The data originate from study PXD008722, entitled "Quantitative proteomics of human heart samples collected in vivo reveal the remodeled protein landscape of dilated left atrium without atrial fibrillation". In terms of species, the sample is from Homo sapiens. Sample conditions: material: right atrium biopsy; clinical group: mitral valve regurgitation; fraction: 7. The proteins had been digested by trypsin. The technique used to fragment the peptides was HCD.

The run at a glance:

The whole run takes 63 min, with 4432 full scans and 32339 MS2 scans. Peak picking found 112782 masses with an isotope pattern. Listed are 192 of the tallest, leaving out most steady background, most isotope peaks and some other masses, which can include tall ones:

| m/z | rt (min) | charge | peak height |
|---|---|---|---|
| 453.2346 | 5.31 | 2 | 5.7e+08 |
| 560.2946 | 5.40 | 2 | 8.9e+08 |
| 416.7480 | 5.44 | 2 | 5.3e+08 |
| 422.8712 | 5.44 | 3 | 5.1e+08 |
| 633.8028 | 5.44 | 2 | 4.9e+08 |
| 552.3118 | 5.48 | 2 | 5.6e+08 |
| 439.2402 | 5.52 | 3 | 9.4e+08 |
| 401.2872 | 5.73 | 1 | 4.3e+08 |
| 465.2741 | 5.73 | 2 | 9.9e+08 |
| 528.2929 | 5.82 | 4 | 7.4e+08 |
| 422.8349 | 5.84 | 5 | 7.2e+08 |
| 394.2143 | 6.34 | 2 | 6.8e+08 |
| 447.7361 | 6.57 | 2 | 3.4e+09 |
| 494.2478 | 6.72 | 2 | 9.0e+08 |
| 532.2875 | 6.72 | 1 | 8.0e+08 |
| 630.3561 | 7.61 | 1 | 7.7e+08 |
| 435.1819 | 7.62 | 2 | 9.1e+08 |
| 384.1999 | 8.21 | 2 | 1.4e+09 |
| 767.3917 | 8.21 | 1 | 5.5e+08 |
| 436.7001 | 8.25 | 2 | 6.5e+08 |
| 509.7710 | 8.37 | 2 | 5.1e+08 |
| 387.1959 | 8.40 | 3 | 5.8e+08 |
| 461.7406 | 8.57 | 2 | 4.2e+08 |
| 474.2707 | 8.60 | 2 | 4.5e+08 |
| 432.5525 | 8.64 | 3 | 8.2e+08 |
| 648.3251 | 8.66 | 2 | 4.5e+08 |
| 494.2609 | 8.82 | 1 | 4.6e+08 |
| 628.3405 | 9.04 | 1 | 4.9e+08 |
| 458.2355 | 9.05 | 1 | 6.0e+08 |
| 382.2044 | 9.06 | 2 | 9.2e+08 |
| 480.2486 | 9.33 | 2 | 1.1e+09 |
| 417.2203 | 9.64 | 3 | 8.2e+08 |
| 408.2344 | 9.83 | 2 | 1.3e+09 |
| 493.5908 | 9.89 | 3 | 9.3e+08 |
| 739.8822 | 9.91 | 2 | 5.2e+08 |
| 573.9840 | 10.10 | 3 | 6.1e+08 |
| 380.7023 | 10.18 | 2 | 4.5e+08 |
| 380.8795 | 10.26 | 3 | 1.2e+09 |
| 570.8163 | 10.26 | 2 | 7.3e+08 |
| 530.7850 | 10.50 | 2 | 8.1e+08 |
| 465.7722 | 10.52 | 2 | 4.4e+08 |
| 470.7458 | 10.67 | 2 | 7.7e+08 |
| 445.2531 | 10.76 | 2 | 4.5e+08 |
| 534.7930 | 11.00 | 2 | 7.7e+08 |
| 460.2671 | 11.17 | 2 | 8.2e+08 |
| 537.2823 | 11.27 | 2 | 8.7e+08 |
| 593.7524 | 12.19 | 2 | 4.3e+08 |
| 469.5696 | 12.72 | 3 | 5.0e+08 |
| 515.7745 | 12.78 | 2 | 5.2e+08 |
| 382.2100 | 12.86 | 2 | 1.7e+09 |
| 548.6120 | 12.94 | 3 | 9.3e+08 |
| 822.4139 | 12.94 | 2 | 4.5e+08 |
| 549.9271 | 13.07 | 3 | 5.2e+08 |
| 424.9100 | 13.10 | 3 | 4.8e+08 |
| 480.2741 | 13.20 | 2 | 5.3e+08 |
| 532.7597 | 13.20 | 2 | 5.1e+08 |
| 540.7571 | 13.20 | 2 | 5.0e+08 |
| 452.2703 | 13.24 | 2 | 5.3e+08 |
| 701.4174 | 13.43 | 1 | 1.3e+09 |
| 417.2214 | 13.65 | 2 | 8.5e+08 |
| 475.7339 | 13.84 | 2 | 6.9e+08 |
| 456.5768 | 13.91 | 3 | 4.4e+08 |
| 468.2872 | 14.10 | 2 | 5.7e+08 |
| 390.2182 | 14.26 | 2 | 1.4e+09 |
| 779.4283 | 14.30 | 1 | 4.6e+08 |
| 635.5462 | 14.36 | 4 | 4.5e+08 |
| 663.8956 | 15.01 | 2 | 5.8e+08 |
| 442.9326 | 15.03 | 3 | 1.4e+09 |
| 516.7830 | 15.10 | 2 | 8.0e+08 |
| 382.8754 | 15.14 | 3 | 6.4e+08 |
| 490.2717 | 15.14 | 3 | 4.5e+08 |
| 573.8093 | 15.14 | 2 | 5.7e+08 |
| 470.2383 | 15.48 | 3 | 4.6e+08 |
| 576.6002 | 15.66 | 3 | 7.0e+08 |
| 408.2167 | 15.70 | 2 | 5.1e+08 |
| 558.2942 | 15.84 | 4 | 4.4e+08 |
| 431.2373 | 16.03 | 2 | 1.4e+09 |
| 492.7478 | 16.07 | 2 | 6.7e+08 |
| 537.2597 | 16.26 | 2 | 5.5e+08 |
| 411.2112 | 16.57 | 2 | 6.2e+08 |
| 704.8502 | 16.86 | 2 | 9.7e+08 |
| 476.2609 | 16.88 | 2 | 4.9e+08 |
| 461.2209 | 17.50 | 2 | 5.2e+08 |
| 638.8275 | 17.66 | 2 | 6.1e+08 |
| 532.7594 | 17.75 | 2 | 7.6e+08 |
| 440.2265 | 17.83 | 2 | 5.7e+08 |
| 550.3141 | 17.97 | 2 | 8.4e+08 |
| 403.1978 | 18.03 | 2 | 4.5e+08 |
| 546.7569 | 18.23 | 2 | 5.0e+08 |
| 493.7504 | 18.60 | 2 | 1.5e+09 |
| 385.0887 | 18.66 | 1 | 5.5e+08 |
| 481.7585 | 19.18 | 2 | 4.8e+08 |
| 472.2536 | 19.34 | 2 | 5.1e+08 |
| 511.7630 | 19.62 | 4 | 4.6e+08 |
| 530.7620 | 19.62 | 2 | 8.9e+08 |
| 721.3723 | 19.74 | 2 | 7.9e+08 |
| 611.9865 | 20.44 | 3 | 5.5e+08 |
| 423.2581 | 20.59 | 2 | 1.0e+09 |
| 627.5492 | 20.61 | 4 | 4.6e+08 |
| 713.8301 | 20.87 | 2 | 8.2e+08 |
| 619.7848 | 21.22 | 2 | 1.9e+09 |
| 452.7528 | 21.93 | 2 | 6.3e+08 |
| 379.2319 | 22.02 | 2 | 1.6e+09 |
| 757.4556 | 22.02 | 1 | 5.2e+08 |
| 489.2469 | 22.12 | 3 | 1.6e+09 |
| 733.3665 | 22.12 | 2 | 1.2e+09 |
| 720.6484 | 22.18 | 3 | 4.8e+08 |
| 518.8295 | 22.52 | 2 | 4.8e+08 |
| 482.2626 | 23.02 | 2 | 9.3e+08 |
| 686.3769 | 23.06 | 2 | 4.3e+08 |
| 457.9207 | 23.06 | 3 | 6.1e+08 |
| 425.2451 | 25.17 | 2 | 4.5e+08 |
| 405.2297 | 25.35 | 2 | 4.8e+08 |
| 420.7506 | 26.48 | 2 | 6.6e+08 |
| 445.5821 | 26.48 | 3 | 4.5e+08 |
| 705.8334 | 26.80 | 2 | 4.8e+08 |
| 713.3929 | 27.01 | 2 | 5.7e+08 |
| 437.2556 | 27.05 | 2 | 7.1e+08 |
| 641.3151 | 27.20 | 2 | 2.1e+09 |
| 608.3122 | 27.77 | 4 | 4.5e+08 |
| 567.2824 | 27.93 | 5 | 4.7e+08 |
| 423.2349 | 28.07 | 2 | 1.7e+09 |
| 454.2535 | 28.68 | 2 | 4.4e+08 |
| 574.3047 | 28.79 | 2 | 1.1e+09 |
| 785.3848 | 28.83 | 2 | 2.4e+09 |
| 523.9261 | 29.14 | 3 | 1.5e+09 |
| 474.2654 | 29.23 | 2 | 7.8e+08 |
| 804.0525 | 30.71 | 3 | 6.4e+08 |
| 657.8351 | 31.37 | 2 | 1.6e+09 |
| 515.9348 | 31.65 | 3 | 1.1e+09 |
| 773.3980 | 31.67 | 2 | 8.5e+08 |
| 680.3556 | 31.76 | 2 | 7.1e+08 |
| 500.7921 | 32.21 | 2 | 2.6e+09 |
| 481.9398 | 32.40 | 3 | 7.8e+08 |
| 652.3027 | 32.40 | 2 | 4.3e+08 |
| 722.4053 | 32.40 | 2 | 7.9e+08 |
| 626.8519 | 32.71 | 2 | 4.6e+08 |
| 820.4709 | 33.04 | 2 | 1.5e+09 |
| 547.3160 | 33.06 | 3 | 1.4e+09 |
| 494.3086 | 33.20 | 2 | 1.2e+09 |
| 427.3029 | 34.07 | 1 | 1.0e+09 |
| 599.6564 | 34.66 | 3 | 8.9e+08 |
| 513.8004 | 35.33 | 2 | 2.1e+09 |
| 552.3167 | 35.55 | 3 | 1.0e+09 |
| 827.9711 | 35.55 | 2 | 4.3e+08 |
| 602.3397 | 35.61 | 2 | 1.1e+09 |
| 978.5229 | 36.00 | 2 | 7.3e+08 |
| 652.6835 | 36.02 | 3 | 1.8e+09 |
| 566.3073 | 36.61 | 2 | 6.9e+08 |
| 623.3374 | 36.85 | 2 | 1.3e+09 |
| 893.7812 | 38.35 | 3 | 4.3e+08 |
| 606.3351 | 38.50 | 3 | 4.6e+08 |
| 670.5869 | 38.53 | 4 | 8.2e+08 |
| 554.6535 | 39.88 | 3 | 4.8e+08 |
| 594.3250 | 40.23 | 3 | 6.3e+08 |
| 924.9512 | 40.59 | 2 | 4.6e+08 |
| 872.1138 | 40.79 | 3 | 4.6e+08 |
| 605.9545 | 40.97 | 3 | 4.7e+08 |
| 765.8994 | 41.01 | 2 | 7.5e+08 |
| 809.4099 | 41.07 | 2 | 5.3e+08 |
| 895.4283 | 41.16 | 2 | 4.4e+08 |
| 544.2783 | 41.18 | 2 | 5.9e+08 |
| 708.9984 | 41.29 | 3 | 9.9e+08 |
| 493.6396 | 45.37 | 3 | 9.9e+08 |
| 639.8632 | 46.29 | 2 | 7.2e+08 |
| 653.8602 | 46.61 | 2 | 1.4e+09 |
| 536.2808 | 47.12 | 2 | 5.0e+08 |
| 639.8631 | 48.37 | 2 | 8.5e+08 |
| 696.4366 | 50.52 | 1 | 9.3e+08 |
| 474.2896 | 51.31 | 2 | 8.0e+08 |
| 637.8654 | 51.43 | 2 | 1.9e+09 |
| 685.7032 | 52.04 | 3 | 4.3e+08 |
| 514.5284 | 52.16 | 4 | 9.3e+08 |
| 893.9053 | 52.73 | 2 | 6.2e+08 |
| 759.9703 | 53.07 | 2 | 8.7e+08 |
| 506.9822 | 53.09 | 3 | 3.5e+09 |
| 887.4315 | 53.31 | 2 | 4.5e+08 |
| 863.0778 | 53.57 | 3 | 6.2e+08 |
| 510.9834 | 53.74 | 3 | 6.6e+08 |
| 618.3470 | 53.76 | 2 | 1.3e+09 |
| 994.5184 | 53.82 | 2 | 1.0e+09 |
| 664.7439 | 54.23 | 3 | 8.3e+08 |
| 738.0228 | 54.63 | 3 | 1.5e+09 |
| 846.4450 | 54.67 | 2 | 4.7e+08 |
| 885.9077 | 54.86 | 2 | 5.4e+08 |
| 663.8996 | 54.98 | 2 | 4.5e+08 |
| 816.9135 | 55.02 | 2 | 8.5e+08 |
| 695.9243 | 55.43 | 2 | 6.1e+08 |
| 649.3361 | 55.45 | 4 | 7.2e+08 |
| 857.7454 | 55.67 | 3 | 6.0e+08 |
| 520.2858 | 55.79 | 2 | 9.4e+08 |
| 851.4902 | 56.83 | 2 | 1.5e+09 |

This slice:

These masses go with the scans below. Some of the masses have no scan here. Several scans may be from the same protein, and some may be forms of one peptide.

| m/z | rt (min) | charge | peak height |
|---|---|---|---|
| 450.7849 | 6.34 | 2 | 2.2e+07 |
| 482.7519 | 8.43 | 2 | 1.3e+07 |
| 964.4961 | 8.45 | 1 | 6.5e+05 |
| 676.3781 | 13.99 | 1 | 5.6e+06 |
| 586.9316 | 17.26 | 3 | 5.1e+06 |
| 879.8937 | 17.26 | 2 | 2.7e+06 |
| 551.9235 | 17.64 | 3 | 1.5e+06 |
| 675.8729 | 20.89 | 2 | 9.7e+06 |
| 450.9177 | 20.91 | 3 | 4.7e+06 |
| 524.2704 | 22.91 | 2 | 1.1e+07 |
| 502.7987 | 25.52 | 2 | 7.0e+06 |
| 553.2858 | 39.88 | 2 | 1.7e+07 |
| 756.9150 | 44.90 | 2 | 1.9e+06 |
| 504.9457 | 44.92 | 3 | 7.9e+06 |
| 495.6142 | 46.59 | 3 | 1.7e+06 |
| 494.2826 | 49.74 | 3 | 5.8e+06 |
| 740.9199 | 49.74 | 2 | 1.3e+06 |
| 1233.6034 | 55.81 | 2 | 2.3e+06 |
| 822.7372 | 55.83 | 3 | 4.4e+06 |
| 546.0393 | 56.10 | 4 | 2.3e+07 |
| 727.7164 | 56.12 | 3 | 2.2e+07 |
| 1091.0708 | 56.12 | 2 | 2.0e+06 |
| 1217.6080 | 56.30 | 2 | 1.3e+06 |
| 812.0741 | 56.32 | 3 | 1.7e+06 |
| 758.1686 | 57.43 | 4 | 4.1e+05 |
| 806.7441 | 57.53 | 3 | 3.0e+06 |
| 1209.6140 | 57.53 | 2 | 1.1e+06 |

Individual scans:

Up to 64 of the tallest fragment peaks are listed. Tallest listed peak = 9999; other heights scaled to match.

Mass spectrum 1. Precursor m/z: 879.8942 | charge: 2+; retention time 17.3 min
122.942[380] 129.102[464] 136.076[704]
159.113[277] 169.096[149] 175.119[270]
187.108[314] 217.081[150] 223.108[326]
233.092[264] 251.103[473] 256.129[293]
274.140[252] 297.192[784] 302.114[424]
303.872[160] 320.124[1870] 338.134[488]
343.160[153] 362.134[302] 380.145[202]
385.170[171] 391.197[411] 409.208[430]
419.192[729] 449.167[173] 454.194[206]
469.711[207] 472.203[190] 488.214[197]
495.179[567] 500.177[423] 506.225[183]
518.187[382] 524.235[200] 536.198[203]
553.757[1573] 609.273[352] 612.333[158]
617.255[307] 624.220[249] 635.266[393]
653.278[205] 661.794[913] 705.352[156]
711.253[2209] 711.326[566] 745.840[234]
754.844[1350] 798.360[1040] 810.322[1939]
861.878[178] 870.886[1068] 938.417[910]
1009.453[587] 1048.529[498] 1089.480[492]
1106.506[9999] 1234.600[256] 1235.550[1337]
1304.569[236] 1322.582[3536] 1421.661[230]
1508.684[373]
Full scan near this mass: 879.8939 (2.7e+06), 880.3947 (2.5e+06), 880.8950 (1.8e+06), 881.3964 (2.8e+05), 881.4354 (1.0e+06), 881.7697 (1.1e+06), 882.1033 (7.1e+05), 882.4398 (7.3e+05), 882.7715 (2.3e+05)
Assignment: YSSVSEPAKVSEC[Carbamidomethyl]C[Carbamidomethyl]R (secure, 99%)
Protein: Phospholipase A-2-activating protein (PLAA, Q9Y263)
What each peak is:
* 136.076 = immonium Y
* 159.113 = internal SV-CO
* 169.096 = internal PA
* 175.119 = y1
* 187.108 = internal SV
* 217.081 = internal SE
* 223.108 = a2
* 233.092 = b2-H2O
* 251.103 = b2
* 256.129 = internal SSV-H2O
* 274.140 = internal SSV
* 297.192 = internal PAK
* 320.124 = b3-H2O
* 338.134 = b3
* 385.170 = internal SEPA
* 419.192 = b4-H2O
* 469.711 = y7++
* 495.179 = y3
* 506.225 = b5-H2O
* 524.235 = b5
* 553.757 = y9++
* 609.273 = y10-H2O++
* 612.333 = internal PAKVSE
* 624.220 = y4
* 635.266 = b6-H2O
* 653.278 = b6
* 661.794 = y11++
* 711.253 = y5
* 711.326 = y12++
* 745.840 = y13-H2O++
* 754.844 = y13++
* 798.360 = y14++
* 810.322 = y6
* 870.886 = prec-H2O++
* 938.417 = y7
* 1009.453 = y8
* 1048.529 = b10
* 1089.480 = y9-NH3
* 1106.506 = y9
* 1235.550 = y10
* 1304.569 = y11-H2O
* 1322.582 = y11
* 1421.661 = y12
* 1508.684 = y13

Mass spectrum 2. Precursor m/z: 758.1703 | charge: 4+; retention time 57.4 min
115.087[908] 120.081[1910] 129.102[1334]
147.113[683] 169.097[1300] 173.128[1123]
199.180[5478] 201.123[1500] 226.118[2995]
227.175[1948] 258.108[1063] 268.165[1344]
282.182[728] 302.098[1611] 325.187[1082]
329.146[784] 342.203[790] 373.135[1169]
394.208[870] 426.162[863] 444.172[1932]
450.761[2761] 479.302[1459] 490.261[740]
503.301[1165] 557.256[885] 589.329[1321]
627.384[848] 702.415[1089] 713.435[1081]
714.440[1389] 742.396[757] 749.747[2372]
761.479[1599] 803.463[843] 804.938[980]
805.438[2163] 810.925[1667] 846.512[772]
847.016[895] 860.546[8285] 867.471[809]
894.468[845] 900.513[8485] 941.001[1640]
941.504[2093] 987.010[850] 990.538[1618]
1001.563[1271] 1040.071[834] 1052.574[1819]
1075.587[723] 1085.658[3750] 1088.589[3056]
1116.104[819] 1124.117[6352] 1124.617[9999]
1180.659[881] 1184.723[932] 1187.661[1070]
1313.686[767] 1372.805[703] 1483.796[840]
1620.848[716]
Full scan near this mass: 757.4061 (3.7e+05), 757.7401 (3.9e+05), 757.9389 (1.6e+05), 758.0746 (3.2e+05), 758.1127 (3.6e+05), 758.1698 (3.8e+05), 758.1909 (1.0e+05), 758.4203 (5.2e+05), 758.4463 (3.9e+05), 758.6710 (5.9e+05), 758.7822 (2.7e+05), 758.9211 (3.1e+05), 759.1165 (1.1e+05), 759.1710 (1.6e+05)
Assignment: LLDGEAALPAVVFLHGLFGSKTNFNSIAK (secure, 99%)
Protein: sn-1-specific diacylglycerol lipase ABHD11 (ABHD11, Q8NFV4)
What each peak is:
* 120.081 = immonium F
* 129.102 = y1-H2O
* 147.113 = y1
* 199.180 = a2
* 201.123 = y2-NH3
* 227.175 = b2
* 258.108 = internal GEA
* 268.165 = internal PAV
* 282.182 = internal ALP
* 302.098 = internal DGE
* 329.146 = internal GEAA
* 342.203 = b3
* 373.135 = internal DGEA
* 627.384 = internal PAVVFL
* 742.396 = y14++
* 749.747 = y21+++
* 810.925 = y15++
* 867.471 = y16++
* 894.468 = y8
* 941.001 = y17++
* 941.504 = y17++ iso1
* 990.538 = y18++
* 1040.071 = y19++
* 1075.587 = y20++
* 1124.117 = y21++
* 1124.617 = y21++ iso1
* 1180.659 = y22++
* 1313.686 = y12
* 1483.796 = y14
* 1620.848 = y15

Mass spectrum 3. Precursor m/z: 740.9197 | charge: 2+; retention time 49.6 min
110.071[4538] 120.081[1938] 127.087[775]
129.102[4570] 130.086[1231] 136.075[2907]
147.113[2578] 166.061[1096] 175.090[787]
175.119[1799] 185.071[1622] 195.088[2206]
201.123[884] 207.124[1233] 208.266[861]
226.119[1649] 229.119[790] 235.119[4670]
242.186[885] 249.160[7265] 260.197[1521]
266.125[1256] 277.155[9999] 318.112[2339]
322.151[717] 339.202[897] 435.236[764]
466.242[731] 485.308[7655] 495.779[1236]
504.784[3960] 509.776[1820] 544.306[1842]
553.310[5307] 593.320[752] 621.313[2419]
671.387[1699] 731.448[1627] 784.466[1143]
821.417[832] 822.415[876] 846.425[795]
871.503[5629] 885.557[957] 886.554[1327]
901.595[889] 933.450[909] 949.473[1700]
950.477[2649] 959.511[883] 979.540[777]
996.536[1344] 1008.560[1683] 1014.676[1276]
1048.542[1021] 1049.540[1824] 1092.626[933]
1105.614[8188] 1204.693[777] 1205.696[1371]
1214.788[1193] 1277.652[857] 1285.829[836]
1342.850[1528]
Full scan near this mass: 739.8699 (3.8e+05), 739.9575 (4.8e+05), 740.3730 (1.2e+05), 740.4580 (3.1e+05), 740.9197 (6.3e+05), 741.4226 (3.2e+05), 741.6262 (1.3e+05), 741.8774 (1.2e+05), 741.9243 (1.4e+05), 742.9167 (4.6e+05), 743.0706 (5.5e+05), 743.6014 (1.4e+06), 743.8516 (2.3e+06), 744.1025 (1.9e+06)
Assignment: LYVPHSLWPQIK (secure, 99%)
Protein: Delta-1-pyrroline-5-carboxylate dehydrogenase, mitochondrial (ALDH4A1, P30038)
What each peak is:
* 110.071 = immonium H
* 129.102 = y1-H2O
* 130.086 = y1-NH3
* 136.075 = immonium Y
* 147.113 = y1
* 201.123 = internal SL
* 207.124 = internal PH-CO
* 226.119 = internal PQ
* 235.119 = internal PH
* 242.186 = y2-H2O
* 249.160 = a2
* 260.197 = y2
* 277.155 = b2
* 322.151 = internal PHS
* 339.202 = internal PQI
* 435.236 = internal PHSL
* 485.308 = y4
* 495.779 = y8-H2O++
* 504.784 = y8++
* 544.306 = y9-H2O++
* 553.310 = y9++
* 621.313 = internal PHSLW
* 671.387 = y5
* 784.466 = y6
* 871.503 = y7
* 996.536 = b8
* 1008.560 = y8
* 1105.614 = y9
* 1204.693 = y10
Likely co-fragmented peptide: AMDLVQEEFLQR [z=2] - y1 175.119, b3 318.112, y6 821.417, y7 949.473, y8 1048.542

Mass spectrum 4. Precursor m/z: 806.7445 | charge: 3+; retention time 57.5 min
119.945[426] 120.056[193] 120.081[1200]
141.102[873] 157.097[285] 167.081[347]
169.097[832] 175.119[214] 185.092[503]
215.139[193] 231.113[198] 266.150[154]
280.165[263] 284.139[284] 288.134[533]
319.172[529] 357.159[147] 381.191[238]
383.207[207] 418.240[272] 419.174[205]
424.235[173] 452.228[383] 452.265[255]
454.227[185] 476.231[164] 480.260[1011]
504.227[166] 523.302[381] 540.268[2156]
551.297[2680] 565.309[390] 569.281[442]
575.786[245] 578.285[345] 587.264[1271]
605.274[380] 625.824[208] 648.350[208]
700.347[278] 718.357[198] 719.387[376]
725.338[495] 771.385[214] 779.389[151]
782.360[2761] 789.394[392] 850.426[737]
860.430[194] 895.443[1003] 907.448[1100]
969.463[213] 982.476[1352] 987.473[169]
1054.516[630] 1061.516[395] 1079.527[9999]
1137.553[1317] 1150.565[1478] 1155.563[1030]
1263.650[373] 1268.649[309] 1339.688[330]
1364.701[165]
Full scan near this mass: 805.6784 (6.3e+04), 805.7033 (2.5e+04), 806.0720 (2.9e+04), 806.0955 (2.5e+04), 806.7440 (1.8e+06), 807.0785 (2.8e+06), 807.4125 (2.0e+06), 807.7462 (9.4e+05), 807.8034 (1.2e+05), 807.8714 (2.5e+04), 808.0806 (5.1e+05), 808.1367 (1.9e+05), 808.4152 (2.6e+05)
Assignment: APPWVPAMGFTLAPSLGC[Carbamidomethyl]FVGSR (secure, 98%)
Protein: Translocator protein (TSPO, P30536)
What each peak is:
* 120.081 = immonium F
* 141.102 = a2
* 157.097 = internal VG
* 167.081 = internal PS-H2O
* 169.097 = b2
* 175.119 = y1
* 185.092 = internal PS
* 215.139 = internal TL
* 266.150 = b3
* 284.139 = internal PW
* 319.172 = y3
* 357.159 = internal PAMG
* 381.191 = internal PPW
* 383.207 = internal PWV
* 418.240 = y4
* 424.235 = a4
* 452.228 = b4
* 480.260 = internal PPWV
* 504.227 = internal PAMGF
* 523.302 = a5
* 540.268 = y10++
* 551.297 = b5
* 565.309 = y5
* 575.786 = y11++
* 605.274 = internal PAMGFT
* 648.350 = b6
* 718.357 = y20+++
* 719.387 = b7
* 725.338 = y6
* 782.360 = y7
* 850.426 = b8
* 895.443 = y8
* 907.448 = b9
* 982.476 = y9
* 1054.516 = b10
* 1061.516 = y10-H2O
* 1079.527 = y10
* 1137.553 = b11-H2O
* 1150.565 = y11
* 1155.563 = b11
* 1263.650 = y12
* 1268.649 = b12
* 1339.688 = b13
* 1364.701 = y13

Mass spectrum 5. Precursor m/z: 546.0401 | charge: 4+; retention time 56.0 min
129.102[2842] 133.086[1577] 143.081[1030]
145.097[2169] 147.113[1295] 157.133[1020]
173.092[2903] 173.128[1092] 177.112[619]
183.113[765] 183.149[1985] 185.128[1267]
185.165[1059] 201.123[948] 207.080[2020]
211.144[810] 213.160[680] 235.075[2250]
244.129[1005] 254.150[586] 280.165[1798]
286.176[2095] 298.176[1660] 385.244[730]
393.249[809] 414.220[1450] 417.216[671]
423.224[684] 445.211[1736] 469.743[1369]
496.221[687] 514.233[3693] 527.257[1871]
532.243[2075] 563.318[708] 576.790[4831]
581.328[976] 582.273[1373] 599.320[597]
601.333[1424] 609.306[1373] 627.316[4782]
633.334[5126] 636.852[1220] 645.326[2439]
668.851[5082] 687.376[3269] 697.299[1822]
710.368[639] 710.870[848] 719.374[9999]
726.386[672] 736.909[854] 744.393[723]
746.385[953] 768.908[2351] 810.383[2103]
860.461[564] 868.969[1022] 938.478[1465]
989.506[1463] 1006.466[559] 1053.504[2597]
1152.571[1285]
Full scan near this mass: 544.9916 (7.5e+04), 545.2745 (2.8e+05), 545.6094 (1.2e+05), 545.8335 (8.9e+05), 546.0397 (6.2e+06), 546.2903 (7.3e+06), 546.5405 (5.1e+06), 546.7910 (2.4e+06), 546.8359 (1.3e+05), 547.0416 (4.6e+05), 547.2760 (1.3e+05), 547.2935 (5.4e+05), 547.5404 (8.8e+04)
Assignment: M[Oxidation]SPLSIVTALVDKIDM[Oxidation]C[Carbamidomethyl]KK (secure, 99%)
Protein: Acyl-coenzyme A thioesterase 9, mitochondrial (ACOT9, Q9Y305)
What each peak is:
* 129.102 = y1-H2O
* 145.097 = internal TA-CO
* 147.113 = y1
* 157.133 = internal AL-CO
* 173.092 = internal TA
* 173.128 = internal LS-CO
* 183.113 = internal LS-H2O
* 183.149 = internal PL-CO
* 185.128 = internal AL
* 185.165 = internal IV-CO
* 201.123 = internal LS
* 207.080 = a2
* 211.144 = internal PL
* 213.160 = internal IV
* 235.075 = b2
* 244.129 = internal DK
* 280.165 = internal SPL-H2O
* 286.176 = internal TAL
* 298.176 = internal SPL
* 385.244 = internal IVTA
* 417.216 = a4
* 445.211 = b4
* 469.743 = y7++
* 514.233 = b5-H2O
* 527.257 = y8++
* 532.243 = b5
* 576.790 = y9++
* 581.328 = b6-CH4SO
* 582.273 = y4
* 601.333 = y10-CH4SO++
* 627.316 = b6-H2O
* 633.334 = y10++
* 636.852 = y11-CH4SO++
* 645.326 = b6
* 668.851 = y11++
* 687.376 = y12-CH4SO++
* 697.299 = y5
* 710.368 = y12-H2O++
* 710.870 = y12-H2O++ iso1
* 719.374 = y12++
* 726.386 = b7-H2O
* 736.909 = y13-CH4SO++
* 744.393 = b7
* 746.385 = y6-CH4SO
* 768.908 = y13++
* 810.383 = y6
* 860.461 = y15-NH3++
* 868.969 = y15++
* 938.478 = y7
* 989.506 = y8-CH4SO
* 1053.504 = y8
* 1152.571 = y9

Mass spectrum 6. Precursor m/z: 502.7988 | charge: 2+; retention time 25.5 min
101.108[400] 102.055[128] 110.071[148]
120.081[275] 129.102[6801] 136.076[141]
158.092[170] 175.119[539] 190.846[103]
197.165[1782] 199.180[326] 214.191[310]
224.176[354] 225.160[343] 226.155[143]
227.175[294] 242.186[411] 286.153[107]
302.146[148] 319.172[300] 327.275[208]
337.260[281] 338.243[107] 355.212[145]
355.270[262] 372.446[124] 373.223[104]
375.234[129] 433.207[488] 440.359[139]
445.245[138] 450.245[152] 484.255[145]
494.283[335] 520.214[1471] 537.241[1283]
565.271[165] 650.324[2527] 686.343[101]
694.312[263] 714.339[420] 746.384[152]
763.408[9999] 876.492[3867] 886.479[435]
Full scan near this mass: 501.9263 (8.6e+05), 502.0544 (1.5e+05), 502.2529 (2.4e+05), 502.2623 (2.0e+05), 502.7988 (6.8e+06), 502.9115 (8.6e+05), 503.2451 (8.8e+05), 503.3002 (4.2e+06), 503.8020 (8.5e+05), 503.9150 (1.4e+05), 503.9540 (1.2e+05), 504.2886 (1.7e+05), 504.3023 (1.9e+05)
Assignment: KILIW[Dioxidation]SGR (probable, 90%)
Protein: Protein FAM162A (FAM162A, Q96A26)
What each peak is:
* 101.108 = a1
* 158.092 = y1-NH3
* 175.119 = y1
* 199.180 = internal IL-CO
* 214.191 = a2
* 224.176 = b2-H2O
* 225.160 = b2-NH3
* 227.175 = internal IL
* 242.186 = b2
* 302.146 = y3-NH3
* 319.172 = y3
* 327.275 = a3
* 337.260 = b3-H2O
* 338.243 = b3-NH3
* 355.270 = b3
* 445.245 = internal LIW[Dioxidation]
* 494.283 = prec-NH3++
* 520.214 = y4-NH3
* 537.241 = y4
* 650.324 = y5
* 746.384 = y6-NH3
* 763.408 = y6
* 876.492 = y7

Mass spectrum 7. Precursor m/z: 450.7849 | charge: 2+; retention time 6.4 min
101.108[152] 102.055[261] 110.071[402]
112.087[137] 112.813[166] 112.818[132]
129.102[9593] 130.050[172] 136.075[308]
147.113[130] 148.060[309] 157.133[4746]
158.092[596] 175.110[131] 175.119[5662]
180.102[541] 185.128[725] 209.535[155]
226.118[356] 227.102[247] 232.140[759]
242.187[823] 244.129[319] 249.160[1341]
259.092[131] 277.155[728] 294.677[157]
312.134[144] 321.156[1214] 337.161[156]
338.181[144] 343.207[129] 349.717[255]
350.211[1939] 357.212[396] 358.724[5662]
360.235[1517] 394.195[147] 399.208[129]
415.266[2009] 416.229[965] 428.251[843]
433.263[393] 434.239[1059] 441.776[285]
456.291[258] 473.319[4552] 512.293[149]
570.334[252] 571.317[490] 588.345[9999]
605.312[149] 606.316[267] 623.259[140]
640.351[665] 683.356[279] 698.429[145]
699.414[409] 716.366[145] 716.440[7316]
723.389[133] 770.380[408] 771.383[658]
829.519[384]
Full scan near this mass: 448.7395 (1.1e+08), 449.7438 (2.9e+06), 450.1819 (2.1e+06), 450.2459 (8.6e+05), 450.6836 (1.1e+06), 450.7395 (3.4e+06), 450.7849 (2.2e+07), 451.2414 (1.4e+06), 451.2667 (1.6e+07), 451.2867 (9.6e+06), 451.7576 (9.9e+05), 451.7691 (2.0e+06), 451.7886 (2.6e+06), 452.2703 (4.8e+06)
Assignment: ALKDLKGR (secure, 99%)
Protein: Delta-1-pyrroline-5-carboxylate dehydrogenase, mitochondrial (ALDH4A1, P30038)
What each peak is:
* 101.108 = immonium K
* 112.087 = immonium R-NH3
* 157.133 = a2
* 158.092 = y1-NH3
* 175.119 = y1
* 185.128 = b2
* 232.140 = y2
* 242.187 = internal LK
* 244.129 = internal KD
* 294.677 = y5++
* 343.207 = y3-NH3
* 349.717 = y6-H2O++
* 350.211 = y6-NH3++
* 357.212 = internal LKD
* 358.724 = y6++
* 360.235 = y3
* 415.266 = y7++
* 428.251 = b4
* 441.776 = prec-H2O++
* 456.291 = y4-NH3
* 473.319 = y4
* 570.334 = y5-H2O
* 571.317 = y5-NH3
* 588.345 = y5
* 698.429 = y6-H2O
* 699.414 = y6-NH3
* 716.440 = y6
* 829.519 = y7

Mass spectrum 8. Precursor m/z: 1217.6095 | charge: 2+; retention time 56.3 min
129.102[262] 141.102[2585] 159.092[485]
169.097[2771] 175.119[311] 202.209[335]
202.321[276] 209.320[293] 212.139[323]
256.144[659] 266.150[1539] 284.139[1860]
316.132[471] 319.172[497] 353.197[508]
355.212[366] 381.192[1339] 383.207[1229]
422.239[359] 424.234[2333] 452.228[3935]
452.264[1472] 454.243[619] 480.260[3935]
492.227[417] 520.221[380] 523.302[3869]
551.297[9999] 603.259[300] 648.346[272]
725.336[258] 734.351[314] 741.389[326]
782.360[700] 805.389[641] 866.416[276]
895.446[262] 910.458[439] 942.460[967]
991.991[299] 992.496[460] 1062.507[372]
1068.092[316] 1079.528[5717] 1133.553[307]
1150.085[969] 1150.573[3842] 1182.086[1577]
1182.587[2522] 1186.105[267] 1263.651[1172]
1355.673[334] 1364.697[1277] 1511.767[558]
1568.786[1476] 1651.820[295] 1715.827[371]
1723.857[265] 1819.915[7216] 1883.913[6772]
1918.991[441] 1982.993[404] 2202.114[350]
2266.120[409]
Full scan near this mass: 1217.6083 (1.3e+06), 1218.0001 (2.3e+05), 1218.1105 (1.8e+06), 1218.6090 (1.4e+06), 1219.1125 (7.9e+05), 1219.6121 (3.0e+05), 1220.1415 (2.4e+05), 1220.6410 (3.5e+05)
Compared with scan 4, this peptide measures about 15.99 Da heavier. Shared peaks include scan 4's y3, y6, y7, y8, y10, y11, y12 and y13. Shifted by that mass: scan 4's b8 to 866.416, b13 to 1355.673.
Assignment: APPWVPAM[Oxidation]GFTLAPSLGC[Carbamidomethyl]FVGSR (secure, 99%)
Protein: Translocator protein (TSPO, P30536)
What each peak is:
* 141.102 = a2
* 159.092 = immonium W
* 169.097 = b2
* 175.119 = y1
* 256.144 = internal PW-CO
* 266.150 = b3
* 284.139 = internal PW
* 316.132 = internal PAM[Oxidation]
* 319.172 = y3
* 381.192 = internal PPW
* 383.207 = internal PWV
* 424.234 = a4
* 452.228 = b4
* 454.243 = internal WVPA
* 480.260 = internal PPWV
* 520.221 = internal PAM[Oxidation]GF
* 523.302 = a5
* 551.297 = b5
* 648.346 = b6
* 725.336 = y6
* 782.360 = y7
* 866.416 = b8
* 895.446 = y8
* 910.458 = y18-CH4SO++
* 942.460 = y18++
* 991.991 = y19++
* 992.496 = y19++ iso1
* 1062.507 = y10-NH3
* 1079.528 = y10
* 1133.553 = y21++
* 1150.085 = y22-CH4SO++
* 1150.573 = y11
* 1182.086 = y22++
* 1182.587 = y22++ iso1
* 1263.651 = y12
* 1355.673 = b13
* 1364.697 = y13
* 1511.767 = y14
* 1568.786 = y15
* 1651.820 = y16-CH4SO
* 1715.827 = y16
* 1819.915 = y18-CH4SO
* 1883.913 = y18
* 1918.991 = y19-CH4SO
* 1982.993 = y19
* 2202.114 = y21-CH4SO
* 2266.120 = y21

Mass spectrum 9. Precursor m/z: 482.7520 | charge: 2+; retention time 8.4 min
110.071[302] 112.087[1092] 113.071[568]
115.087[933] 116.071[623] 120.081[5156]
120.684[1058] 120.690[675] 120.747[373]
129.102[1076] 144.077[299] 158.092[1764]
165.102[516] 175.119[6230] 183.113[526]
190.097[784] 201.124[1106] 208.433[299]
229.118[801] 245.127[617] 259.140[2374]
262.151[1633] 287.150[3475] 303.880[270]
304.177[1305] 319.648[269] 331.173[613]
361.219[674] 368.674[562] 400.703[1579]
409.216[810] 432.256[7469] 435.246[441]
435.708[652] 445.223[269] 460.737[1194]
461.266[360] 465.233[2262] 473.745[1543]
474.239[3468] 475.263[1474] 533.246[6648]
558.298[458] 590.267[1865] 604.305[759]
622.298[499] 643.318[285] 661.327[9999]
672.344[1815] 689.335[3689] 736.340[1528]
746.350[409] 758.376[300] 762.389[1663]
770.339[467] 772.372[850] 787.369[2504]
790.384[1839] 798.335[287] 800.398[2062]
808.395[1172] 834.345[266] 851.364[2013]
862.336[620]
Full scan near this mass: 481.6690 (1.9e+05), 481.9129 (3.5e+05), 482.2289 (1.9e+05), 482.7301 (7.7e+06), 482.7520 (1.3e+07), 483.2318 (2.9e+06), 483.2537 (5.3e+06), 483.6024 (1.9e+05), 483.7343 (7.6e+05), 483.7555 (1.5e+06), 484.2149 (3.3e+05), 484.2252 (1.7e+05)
Assignment: FRGGDGVTR (secure, 99%)
Protein: 5-oxoprolinase (OPLAH, O14841)
What each peak is:
* 112.087 = immonium R-NH3
* 120.081 = immonium F
* 158.092 = y1-NH3
* 175.119 = y1
* 183.113 = internal VT-H2O
* 201.124 = internal VT
* 259.140 = y2-NH3
* 287.150 = b2-NH3
* 304.177 = b2
* 400.703 = y8-NH3++
* 409.216 = y8++
* 432.256 = y4
* 473.745 = prec-H2O++
* 474.239 = prec-NH3++
* 533.246 = b5
* 590.267 = b6
* 604.305 = y6
* 643.318 = y7-H2O
* 661.327 = y7
* 689.335 = b7
* 762.389 = a8
* 772.372 = b8-H2O
* 790.384 = b8
* 800.398 = y8-NH3
Likely co-fragmented peptide: LDNM[Oxidation]NVSR [z=2] - b2 229.118, y2 262.151, y3 361.219, y4 475.263, y5 622.298, y6 736.340, y7 851.364

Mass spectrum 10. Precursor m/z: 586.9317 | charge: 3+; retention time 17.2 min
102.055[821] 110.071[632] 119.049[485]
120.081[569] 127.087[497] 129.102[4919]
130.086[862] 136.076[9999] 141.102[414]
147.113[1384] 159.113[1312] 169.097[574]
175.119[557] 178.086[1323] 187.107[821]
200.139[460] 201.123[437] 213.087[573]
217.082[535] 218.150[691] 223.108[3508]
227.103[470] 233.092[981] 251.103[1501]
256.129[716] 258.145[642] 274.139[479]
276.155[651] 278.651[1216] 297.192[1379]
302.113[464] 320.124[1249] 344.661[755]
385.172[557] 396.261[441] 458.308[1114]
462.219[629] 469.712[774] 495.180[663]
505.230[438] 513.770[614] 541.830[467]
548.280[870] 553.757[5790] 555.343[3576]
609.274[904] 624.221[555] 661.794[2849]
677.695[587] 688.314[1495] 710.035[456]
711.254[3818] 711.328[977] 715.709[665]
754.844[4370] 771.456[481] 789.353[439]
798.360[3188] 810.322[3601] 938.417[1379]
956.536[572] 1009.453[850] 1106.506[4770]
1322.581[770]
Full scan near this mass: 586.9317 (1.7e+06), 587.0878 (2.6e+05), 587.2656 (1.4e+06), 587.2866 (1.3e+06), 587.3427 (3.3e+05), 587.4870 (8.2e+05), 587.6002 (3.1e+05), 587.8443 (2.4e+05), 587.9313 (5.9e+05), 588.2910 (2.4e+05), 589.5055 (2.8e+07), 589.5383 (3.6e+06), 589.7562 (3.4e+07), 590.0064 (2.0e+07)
The same neutral mass as scan 1, in a different charge state and at about the same time. Recurring here: that scan's y8, y9, y9++, y11, y11++, y12++, y13++ and y14++.
Assignment: YSSVSEPAKVSEC[Carbamidomethyl]C[Carbamidomethyl]R (secure, 99%)
Protein: Phospholipase A-2-activating protein (PLAA, Q9Y263)
What each peak is:
* 102.055 = immonium E
* 136.076 = immonium Y
* 141.102 = internal PA-CO
* 159.113 = internal SV-CO
* 169.097 = internal PA
* 175.119 = y1
* 187.107 = internal SV
* 200.139 = internal AK
* 217.082 = internal SE
* 223.108 = a2
* 227.103 = internal EP
* 233.092 = b2-H2O
* 251.103 = b2
* 256.129 = internal SSV-H2O
* 274.139 = internal SSV
* 297.192 = internal PAK
* 320.124 = b3-H2O
* 385.172 = internal SEPA
* 396.261 = internal PAKV
* 469.712 = y7++
* 495.180 = y3
* 505.230 = y8++
* 553.757 = y9++
* 609.274 = y10-H2O++
* 624.221 = y4
* 661.794 = y11++
* 711.254 = y5
* 711.328 = y12++
* 754.844 = y13++
* 789.353 = y14-H2O++
* 798.360 = y14++
* 810.322 = y6
* 938.417 = y7
* 1009.453 = y8
* 1106.506 = y9
* 1322.581 = y11

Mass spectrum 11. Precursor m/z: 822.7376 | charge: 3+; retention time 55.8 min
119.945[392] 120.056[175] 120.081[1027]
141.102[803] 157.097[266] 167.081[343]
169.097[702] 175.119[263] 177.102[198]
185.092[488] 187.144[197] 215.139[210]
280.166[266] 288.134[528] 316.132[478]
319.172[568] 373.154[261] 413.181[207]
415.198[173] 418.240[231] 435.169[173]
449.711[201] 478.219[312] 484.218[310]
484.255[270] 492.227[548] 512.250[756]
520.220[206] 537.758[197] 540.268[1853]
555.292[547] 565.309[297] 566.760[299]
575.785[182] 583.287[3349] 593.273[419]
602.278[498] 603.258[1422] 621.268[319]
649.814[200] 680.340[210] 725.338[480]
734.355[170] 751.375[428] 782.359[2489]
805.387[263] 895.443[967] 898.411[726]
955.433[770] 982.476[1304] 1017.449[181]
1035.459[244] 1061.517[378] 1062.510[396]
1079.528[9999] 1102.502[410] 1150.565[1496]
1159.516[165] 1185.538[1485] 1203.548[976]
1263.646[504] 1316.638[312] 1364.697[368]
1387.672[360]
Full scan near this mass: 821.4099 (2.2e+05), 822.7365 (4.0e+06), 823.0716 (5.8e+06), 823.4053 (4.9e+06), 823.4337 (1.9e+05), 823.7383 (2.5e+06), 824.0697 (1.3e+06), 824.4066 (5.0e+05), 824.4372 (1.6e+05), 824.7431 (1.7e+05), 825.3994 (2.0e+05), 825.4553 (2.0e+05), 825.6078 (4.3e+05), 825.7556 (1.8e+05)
Against scan 8, the neutral mass is about 31.99 Da heavier. Shared peaks include that scan's y3, y6, y7, y8, y10, y11, y12 and y13. Shifted by that mass: scan 8's b4 to 484.218, b5 to 583.287, b6 to 680.340, b8 to 898.411, b13 to 1387.672.
Assignment: APPW[Dioxidation]VPAM[Oxidation]GFTLAPSLGC[Carbamidomethyl]FVGSR (probable, 85%) or anything else (outside chance, 15%)
Protein: Translocator protein (TSPO, P30536)
What each peak is:
* 120.081 = immonium F
* 141.102 = a2
* 157.097 = internal VG
* 167.081 = internal PS-H2O
* 169.097 = b2
* 175.119 = y1
* 185.092 = internal PS
* 187.144 = internal TL-CO
* 215.139 = internal TL
* 316.132 = internal PAM[Oxidation]
* 319.172 = y3
* 373.154 = internal PAM[Oxidation]G
* 413.181 = internal PPW[Dioxidation]
* 415.198 = internal PW[Dioxidation]V
* 418.240 = y4
* 484.218 = b4
* 512.250 = internal PPW[Dioxidation]V
* 520.220 = internal PAM[Oxidation]GF
* 540.268 = y10++
* 555.292 = a5
* 565.309 = y5
* 575.785 = y11++
* 583.287 = b5
* 621.268 = internal PAM[Oxidation]GFT
* 680.340 = b6
* 725.338 = y6
* 734.355 = y20+++
* 751.375 = b7
* 782.359 = y7
* 895.443 = y8
* 898.411 = b8
* 955.433 = b9
* 982.476 = y9
* 1061.517 = y10-H2O
* 1062.510 = y10-NH3
* 1079.528 = y10
* 1102.502 = b10
* 1150.565 = y11
* 1185.538 = b11-H2O
* 1203.548 = b11
* 1263.646 = y12
* 1316.638 = b12
* 1364.697 = y13
* 1387.672 = b13

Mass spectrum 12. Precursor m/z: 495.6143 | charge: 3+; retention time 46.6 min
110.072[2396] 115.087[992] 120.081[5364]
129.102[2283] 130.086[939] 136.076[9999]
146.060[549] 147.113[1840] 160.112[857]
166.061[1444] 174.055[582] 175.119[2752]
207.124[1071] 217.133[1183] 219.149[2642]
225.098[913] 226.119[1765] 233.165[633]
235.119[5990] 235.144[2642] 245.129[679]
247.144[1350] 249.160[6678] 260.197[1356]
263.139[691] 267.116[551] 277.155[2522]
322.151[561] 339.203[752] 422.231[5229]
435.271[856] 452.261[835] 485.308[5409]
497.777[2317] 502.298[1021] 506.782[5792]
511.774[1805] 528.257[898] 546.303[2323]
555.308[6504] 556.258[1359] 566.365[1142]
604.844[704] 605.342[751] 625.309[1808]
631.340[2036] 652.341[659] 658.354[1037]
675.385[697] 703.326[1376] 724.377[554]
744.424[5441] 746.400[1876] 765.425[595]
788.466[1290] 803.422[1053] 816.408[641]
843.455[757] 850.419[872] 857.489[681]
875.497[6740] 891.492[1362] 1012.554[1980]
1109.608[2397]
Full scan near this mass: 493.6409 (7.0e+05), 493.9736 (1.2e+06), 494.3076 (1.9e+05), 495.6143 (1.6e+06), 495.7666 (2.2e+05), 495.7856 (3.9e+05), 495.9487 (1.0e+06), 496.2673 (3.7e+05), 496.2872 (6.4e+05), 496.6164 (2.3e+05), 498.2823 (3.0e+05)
Compared with scan 3, the neutral mass is about 4.00 Da heavier. Shared peaks include scan 3's b2, y1, y2 and y4. Shifted by that mass, divided by the ion's charge: scan 3's y5 to 675.385, y6 to 788.466, y7 to 875.497, y8 to 1012.554, y8++ to 506.782.
Assignment: LYVPHSLW[Trp->Kynurenin]PQIK (probable, 90%)
Protein: Delta-1-pyrroline-5-carboxylate dehydrogenase, mitochondrial (ALDH4A1, P30038)
What each peak is:
* 110.072 = immonium H
* 129.102 = y1-H2O
* 130.086 = y1-NH3
* 136.076 = immonium Y
* 147.113 = y1
* 207.124 = internal PH-CO
* 225.098 = internal HS
* 226.119 = internal PQ
* 235.119 = internal PH
* 235.144 = internal YV-CO
* 249.160 = a2
* 260.197 = y2
* 263.139 = internal YV
* 277.155 = b2
* 322.151 = internal PHS
* 339.203 = internal PQI
* 485.308 = y4
* 497.777 = y8-H2O++
* 506.782 = y8++
* 528.257 = internal HSLW[Trp->Kynurenin]
* 546.303 = y9-H2O++
* 555.308 = y9++
* 604.844 = y10++
* 605.342 = y10++ iso1
* 625.309 = internal PHSLW[Trp->Kynurenin]
* 658.354 = y5-NH3
* 675.385 = y5
* 788.466 = y6
* 857.489 = y7-H2O
* 875.497 = y7
* 1012.554 = y8
* 1109.608 = y9

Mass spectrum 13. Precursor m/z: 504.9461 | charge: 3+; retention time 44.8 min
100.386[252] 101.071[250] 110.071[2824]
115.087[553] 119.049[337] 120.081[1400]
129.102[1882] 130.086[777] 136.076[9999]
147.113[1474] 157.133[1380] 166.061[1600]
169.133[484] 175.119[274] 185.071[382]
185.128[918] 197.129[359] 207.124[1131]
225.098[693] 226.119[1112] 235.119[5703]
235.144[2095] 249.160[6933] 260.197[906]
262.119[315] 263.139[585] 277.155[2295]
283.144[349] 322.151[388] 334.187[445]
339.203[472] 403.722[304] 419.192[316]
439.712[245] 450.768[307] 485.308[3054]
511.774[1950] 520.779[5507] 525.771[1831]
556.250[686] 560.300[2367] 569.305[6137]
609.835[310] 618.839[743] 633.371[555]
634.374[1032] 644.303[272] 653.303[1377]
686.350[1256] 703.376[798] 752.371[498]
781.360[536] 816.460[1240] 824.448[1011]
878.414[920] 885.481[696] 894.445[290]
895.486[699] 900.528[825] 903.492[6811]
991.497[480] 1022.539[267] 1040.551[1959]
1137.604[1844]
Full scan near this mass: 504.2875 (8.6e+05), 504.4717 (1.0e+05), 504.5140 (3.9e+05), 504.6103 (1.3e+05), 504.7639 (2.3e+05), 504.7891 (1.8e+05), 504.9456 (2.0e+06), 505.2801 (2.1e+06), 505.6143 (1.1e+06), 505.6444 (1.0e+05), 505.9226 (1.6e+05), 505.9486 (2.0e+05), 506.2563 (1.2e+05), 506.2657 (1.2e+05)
Relative to scan 3, the neutral mass is about 31.99 Da heavier. Recurring here: that scan's b2, y1, y2 and y4. Shifted by that mass, divided by the ion's charge: scan 3's y5 to 703.376, y6 to 816.460, y7 to 903.492, y8 to 1040.551, y8++ to 520.779.
Assignment: LYVPHSLW[Dioxidation]PQIK (probable, 90%)
Protein: Delta-1-pyrroline-5-carboxylate dehydrogenase, mitochondrial (ALDH4A1, P30038)
What each peak is:
* 101.071 = immonium Q
* 110.071 = immonium H
* 129.102 = y1-H2O
* 130.086 = y1-NH3
* 136.076 = immonium Y
* 147.113 = y1
* 169.133 = internal VP-CO
* 197.129 = internal VP
* 207.124 = internal PH-CO
* 225.098 = internal HS
* 226.119 = internal PQ
* 235.119 = internal PH
* 235.144 = internal YV-CO
* 249.160 = a2
* 260.197 = y2
* 263.139 = internal YV
* 277.155 = b2
* 322.151 = internal PHS
* 334.187 = internal VPH
* 339.203 = internal PQI
* 419.192 = internal SLW[Dioxidation]
* 485.308 = y4
* 511.774 = y8-H2O++
* 520.779 = y8++
* 556.250 = internal HSLW[Dioxidation]
* 560.300 = y9-H2O++
* 569.305 = y9++
* 609.835 = y10-H2O++
* 618.839 = y10++
* 653.303 = internal PHSLW[Dioxidation]
* 686.350 = y5-NH3
* 703.376 = y5
* 816.460 = y6
* 885.481 = y7-H2O
* 903.492 = y7
* 1022.539 = y8-H2O
* 1040.551 = y8
* 1137.604 = y9

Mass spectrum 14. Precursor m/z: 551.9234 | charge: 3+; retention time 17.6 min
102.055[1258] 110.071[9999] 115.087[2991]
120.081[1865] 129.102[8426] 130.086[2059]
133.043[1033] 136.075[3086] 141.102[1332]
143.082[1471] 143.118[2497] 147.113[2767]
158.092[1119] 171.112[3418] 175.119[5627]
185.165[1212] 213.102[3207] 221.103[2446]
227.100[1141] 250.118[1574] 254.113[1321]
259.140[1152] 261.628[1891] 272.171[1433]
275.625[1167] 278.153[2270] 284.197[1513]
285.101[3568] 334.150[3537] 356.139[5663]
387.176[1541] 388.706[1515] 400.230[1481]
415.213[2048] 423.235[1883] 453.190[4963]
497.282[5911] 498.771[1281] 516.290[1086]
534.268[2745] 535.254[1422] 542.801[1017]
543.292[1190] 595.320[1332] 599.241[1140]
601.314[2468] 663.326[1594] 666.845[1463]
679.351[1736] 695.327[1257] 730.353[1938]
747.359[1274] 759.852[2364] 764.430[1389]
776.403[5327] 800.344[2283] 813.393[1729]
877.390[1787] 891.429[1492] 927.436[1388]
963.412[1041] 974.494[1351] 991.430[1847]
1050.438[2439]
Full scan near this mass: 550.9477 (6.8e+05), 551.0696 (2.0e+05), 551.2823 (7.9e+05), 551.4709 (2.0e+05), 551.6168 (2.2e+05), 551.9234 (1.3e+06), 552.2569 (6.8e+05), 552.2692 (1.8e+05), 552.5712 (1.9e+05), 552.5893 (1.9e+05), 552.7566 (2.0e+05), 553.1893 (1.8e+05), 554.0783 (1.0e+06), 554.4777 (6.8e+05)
Assignment: M[Oxidation]HAPPINM[Oxidation]ESVHMK (secure, 99%)
Protein: Coatomer subunit delta (ARCN1, P48444)
What each peak is:
* 102.055 = immonium E
* 110.071 = immonium H
* 129.102 = y1-H2O
* 130.086 = y1-NH3
* 147.113 = y1
* 221.103 = b2-CH4SO
* 227.100 = b4++
* 275.625 = b5++
* 278.153 = y2
* 285.101 = b2
* 356.139 = b3
* 415.213 = y3
* 453.190 = b4
* 601.314 = y5
* 663.326 = b6
* 730.353 = y6
* 813.393 = y7-CH4SO
* 877.390 = y7
* 927.436 = y8-CH4SO
* 991.430 = y8

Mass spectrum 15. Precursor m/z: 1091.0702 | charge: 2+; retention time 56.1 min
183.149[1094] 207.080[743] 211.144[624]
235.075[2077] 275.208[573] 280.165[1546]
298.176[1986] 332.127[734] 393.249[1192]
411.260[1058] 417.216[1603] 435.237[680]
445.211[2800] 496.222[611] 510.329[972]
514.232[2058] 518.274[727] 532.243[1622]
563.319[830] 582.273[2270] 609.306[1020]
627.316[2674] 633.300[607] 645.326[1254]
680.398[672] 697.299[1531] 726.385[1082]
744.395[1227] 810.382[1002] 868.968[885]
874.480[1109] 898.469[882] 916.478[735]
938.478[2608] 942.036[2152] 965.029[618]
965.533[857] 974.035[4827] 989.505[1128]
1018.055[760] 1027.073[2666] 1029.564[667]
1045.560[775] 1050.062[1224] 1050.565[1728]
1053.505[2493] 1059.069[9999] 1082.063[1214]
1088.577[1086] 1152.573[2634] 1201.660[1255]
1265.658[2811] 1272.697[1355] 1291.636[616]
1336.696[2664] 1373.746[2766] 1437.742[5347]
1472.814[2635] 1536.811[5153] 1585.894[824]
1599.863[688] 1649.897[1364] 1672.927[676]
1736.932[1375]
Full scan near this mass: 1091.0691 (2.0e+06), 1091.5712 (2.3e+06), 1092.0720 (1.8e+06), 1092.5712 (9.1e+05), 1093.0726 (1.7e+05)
Same neutral mass as scan 5, at another charge and at about the same time. Shared peaks include scan 5's b7, y4, y5, y6, y7, y8, y9 and y15++.
Assignment: M[Oxidation]SPLSIVTALVDKIDM[Oxidation]C[Carbamidomethyl]KK (secure, 99%)
Protein: Acyl-coenzyme A thioesterase 9, mitochondrial (ACOT9, Q9Y305)
What each peak is:
* 183.149 = internal PL-CO
* 207.080 = a2
* 211.144 = internal PL
* 235.075 = b2
* 275.208 = y2
* 280.165 = internal SPL-H2O
* 298.176 = internal SPL
* 332.127 = b3
* 411.260 = internal PLSI
* 417.216 = a4
* 435.237 = y3
* 445.211 = b4
* 510.329 = internal PLSIV
* 514.232 = b5-H2O
* 518.274 = y4-CH4SO
* 532.243 = b5
* 582.273 = y4
* 627.316 = b6-H2O
* 633.300 = y5-CH4SO
* 645.326 = b6
* 680.398 = b7-CH4SO
* 697.299 = y5
* 726.385 = b7-H2O
* 744.395 = b7
* 810.382 = y6
* 868.968 = y15++
* 874.480 = y7-CH4SO
* 898.469 = b9-H2O
* 916.478 = b9
* 938.478 = y7
* 942.036 = y17-CH4SO++
* 965.029 = y17-H2O++
* 965.533 = y17-H2O++ iso1
* 974.035 = y17++
* 989.505 = y8-CH4SO
* 1029.564 = b10
* 1053.505 = y8
* 1059.069 = prec-CH4SO++
* 1082.063 = prec-H2O++
* 1088.577 = y9-CH4SO
* 1152.573 = y9
* 1201.660 = y10-CH4SO
* 1265.658 = y10
* 1272.697 = y11-CH4SO
* 1336.696 = y11
* 1373.746 = y12-CH4SO
* 1437.742 = y12
* 1472.814 = y13-CH4SO
* 1536.811 = y13
* 1585.894 = y14-CH4SO
* 1599.863 = b15
* 1649.897 = y14
* 1672.927 = y15-CH4SO
* 1736.932 = y15

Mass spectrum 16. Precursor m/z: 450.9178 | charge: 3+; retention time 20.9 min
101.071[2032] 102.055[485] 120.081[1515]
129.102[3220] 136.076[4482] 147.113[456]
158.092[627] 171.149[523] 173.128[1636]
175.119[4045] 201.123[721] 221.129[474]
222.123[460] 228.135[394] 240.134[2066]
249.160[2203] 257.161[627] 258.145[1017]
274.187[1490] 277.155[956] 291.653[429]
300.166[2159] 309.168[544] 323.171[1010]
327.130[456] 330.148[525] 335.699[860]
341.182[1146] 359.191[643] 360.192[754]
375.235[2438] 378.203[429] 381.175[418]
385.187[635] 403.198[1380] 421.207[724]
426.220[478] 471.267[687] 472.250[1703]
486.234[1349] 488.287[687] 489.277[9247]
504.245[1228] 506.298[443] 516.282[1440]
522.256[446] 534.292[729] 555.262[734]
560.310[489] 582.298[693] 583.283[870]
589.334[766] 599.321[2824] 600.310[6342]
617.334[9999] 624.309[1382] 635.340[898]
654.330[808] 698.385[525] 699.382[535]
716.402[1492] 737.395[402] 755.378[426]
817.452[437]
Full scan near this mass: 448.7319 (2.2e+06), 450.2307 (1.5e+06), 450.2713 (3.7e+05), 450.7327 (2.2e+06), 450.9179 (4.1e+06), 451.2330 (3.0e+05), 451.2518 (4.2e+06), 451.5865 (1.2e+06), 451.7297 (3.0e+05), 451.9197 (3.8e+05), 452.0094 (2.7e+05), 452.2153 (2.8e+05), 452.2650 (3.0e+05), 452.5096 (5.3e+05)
Assignment: EKYLTVQNTVR (secure, 99%)
Protein: Acyl-coenzyme A thioesterase 9, mitochondrial (ACOT9, Q9Y305)
What each peak is:
* 101.071 = immonium Q
* 102.055 = a1
* 136.076 = immonium Y
* 158.092 = y1-NH3
* 173.128 = internal TV-CO
* 175.119 = y1
* 201.123 = internal TV
* 228.135 = internal VQ
* 240.134 = b2-H2O
* 249.160 = internal YL-CO
* 257.161 = y2-NH3
* 258.145 = b2
* 274.187 = y2
* 277.155 = internal YL
* 300.166 = y5-H2O++
* 309.168 = y5++
* 359.191 = b6-NH3++
* 360.192 = internal YLT-H2O
* 375.235 = y3
* 378.203 = internal YLT
* 403.198 = b3-H2O
* 421.207 = b3
* 471.267 = y4-H2O
* 472.250 = y4-NH3
* 489.277 = y4
* 506.298 = a4
* 516.282 = b4-H2O
* 534.292 = b4
* 599.321 = y5-H2O
* 600.310 = y5-NH3
* 617.334 = y5
* 635.340 = b5
* 699.382 = y6-NH3
* 716.402 = y6
* 817.452 = y7

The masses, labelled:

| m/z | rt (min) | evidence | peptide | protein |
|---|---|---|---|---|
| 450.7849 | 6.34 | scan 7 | ALKDLKGR | ALDH4A1 |
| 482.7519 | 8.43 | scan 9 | FRGGDGVTR | OPLAH |
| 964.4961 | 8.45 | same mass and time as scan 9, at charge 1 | FRGGDGVTR | OPLAH |
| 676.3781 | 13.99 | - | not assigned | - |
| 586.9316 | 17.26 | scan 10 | YSSVSEPAKVSEC[Carbamidomethyl]C[Carbamidomethyl]R | PLAA |
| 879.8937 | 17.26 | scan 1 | YSSVSEPAKVSEC[Carbamidomethyl]C[Carbamidomethyl]R | PLAA |
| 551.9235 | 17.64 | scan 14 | M[Oxidation]HAPPINM[Oxidation]ESVHMK | ARCN1 |
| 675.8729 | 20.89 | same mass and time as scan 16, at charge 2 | EKYLTVQNTVR | ACOT9 |
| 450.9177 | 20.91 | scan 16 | EKYLTVQNTVR | ACOT9 |
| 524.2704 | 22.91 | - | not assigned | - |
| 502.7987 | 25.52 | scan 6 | KILIW[Dioxidation]SGR | FAM162A |
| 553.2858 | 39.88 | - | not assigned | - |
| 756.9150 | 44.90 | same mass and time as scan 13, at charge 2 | LYVPHSLW[Dioxidation]PQIK | ALDH4A1 |
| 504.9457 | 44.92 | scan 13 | LYVPHSLW[Dioxidation]PQIK | ALDH4A1 |
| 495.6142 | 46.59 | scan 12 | LYVPHSLW[Trp->Kynurenin]PQIK | ALDH4A1 |
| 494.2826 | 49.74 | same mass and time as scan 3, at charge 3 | LYVPHSLWPQIK | ALDH4A1 |
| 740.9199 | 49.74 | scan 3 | LYVPHSLWPQIK | ALDH4A1 |
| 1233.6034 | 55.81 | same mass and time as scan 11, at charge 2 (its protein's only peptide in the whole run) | APPW[Dioxidation]VPAM[Oxidation]GFTLAPSLGC[Carbamidomethyl]FVGSR | TSPO (rests on one peptide) |
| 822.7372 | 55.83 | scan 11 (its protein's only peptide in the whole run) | APPW[Dioxidation]VPAM[Oxidation]GFTLAPSLGC[Carbamidomethyl]FVGSR | TSPO (rests on one peptide) |
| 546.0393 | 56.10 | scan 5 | M[Oxidation]SPLSIVTALVDKIDM[Oxidation]C[Carbamidomethyl]KK | ACOT9 |
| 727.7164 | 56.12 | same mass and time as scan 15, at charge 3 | M[Oxidation]SPLSIVTALVDKIDM[Oxidation]C[Carbamidomethyl]KK | ACOT9 |
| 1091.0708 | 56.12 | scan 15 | M[Oxidation]SPLSIVTALVDKIDM[Oxidation]C[Carbamidomethyl]KK | ACOT9 |
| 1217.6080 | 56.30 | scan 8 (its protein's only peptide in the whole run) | APPWVPAM[Oxidation]GFTLAPSLGC[Carbamidomethyl]FVGSR | TSPO (rests on one peptide) |
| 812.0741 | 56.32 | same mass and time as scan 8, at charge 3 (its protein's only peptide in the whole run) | APPWVPAM[Oxidation]GFTLAPSLGC[Carbamidomethyl]FVGSR | TSPO (rests on one peptide) |
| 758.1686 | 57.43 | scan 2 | LLDGEAALPAVVFLHGLFGSKTNFNSIAK | ABHD11 |
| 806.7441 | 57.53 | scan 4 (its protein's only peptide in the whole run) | APPWVPAMGFTLAPSLGC[Carbamidomethyl]FVGSR | TSPO (rests on one peptide) |
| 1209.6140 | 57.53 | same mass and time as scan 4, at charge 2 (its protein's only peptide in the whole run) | APPWVPAMGFTLAPSLGC[Carbamidomethyl]FVGSR | TSPO (rests on one peptide) |

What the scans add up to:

- Scans 3, 7, 12 and 13: 2 peptides of Delta-1-pyrroline-5-carboxylate dehydrogenase, mitochondrial (ALDH4A1, P30038). These scans cover residues 53-60 and 354-365 of its 563 residues.
- Scans 5, 15 and 16: 2 peptides of Acyl-coenzyme A thioesterase 9, mitochondrial (ACOT9, Q9Y305). These scans cover residues 102-112 and 139-157 of its 439 residues.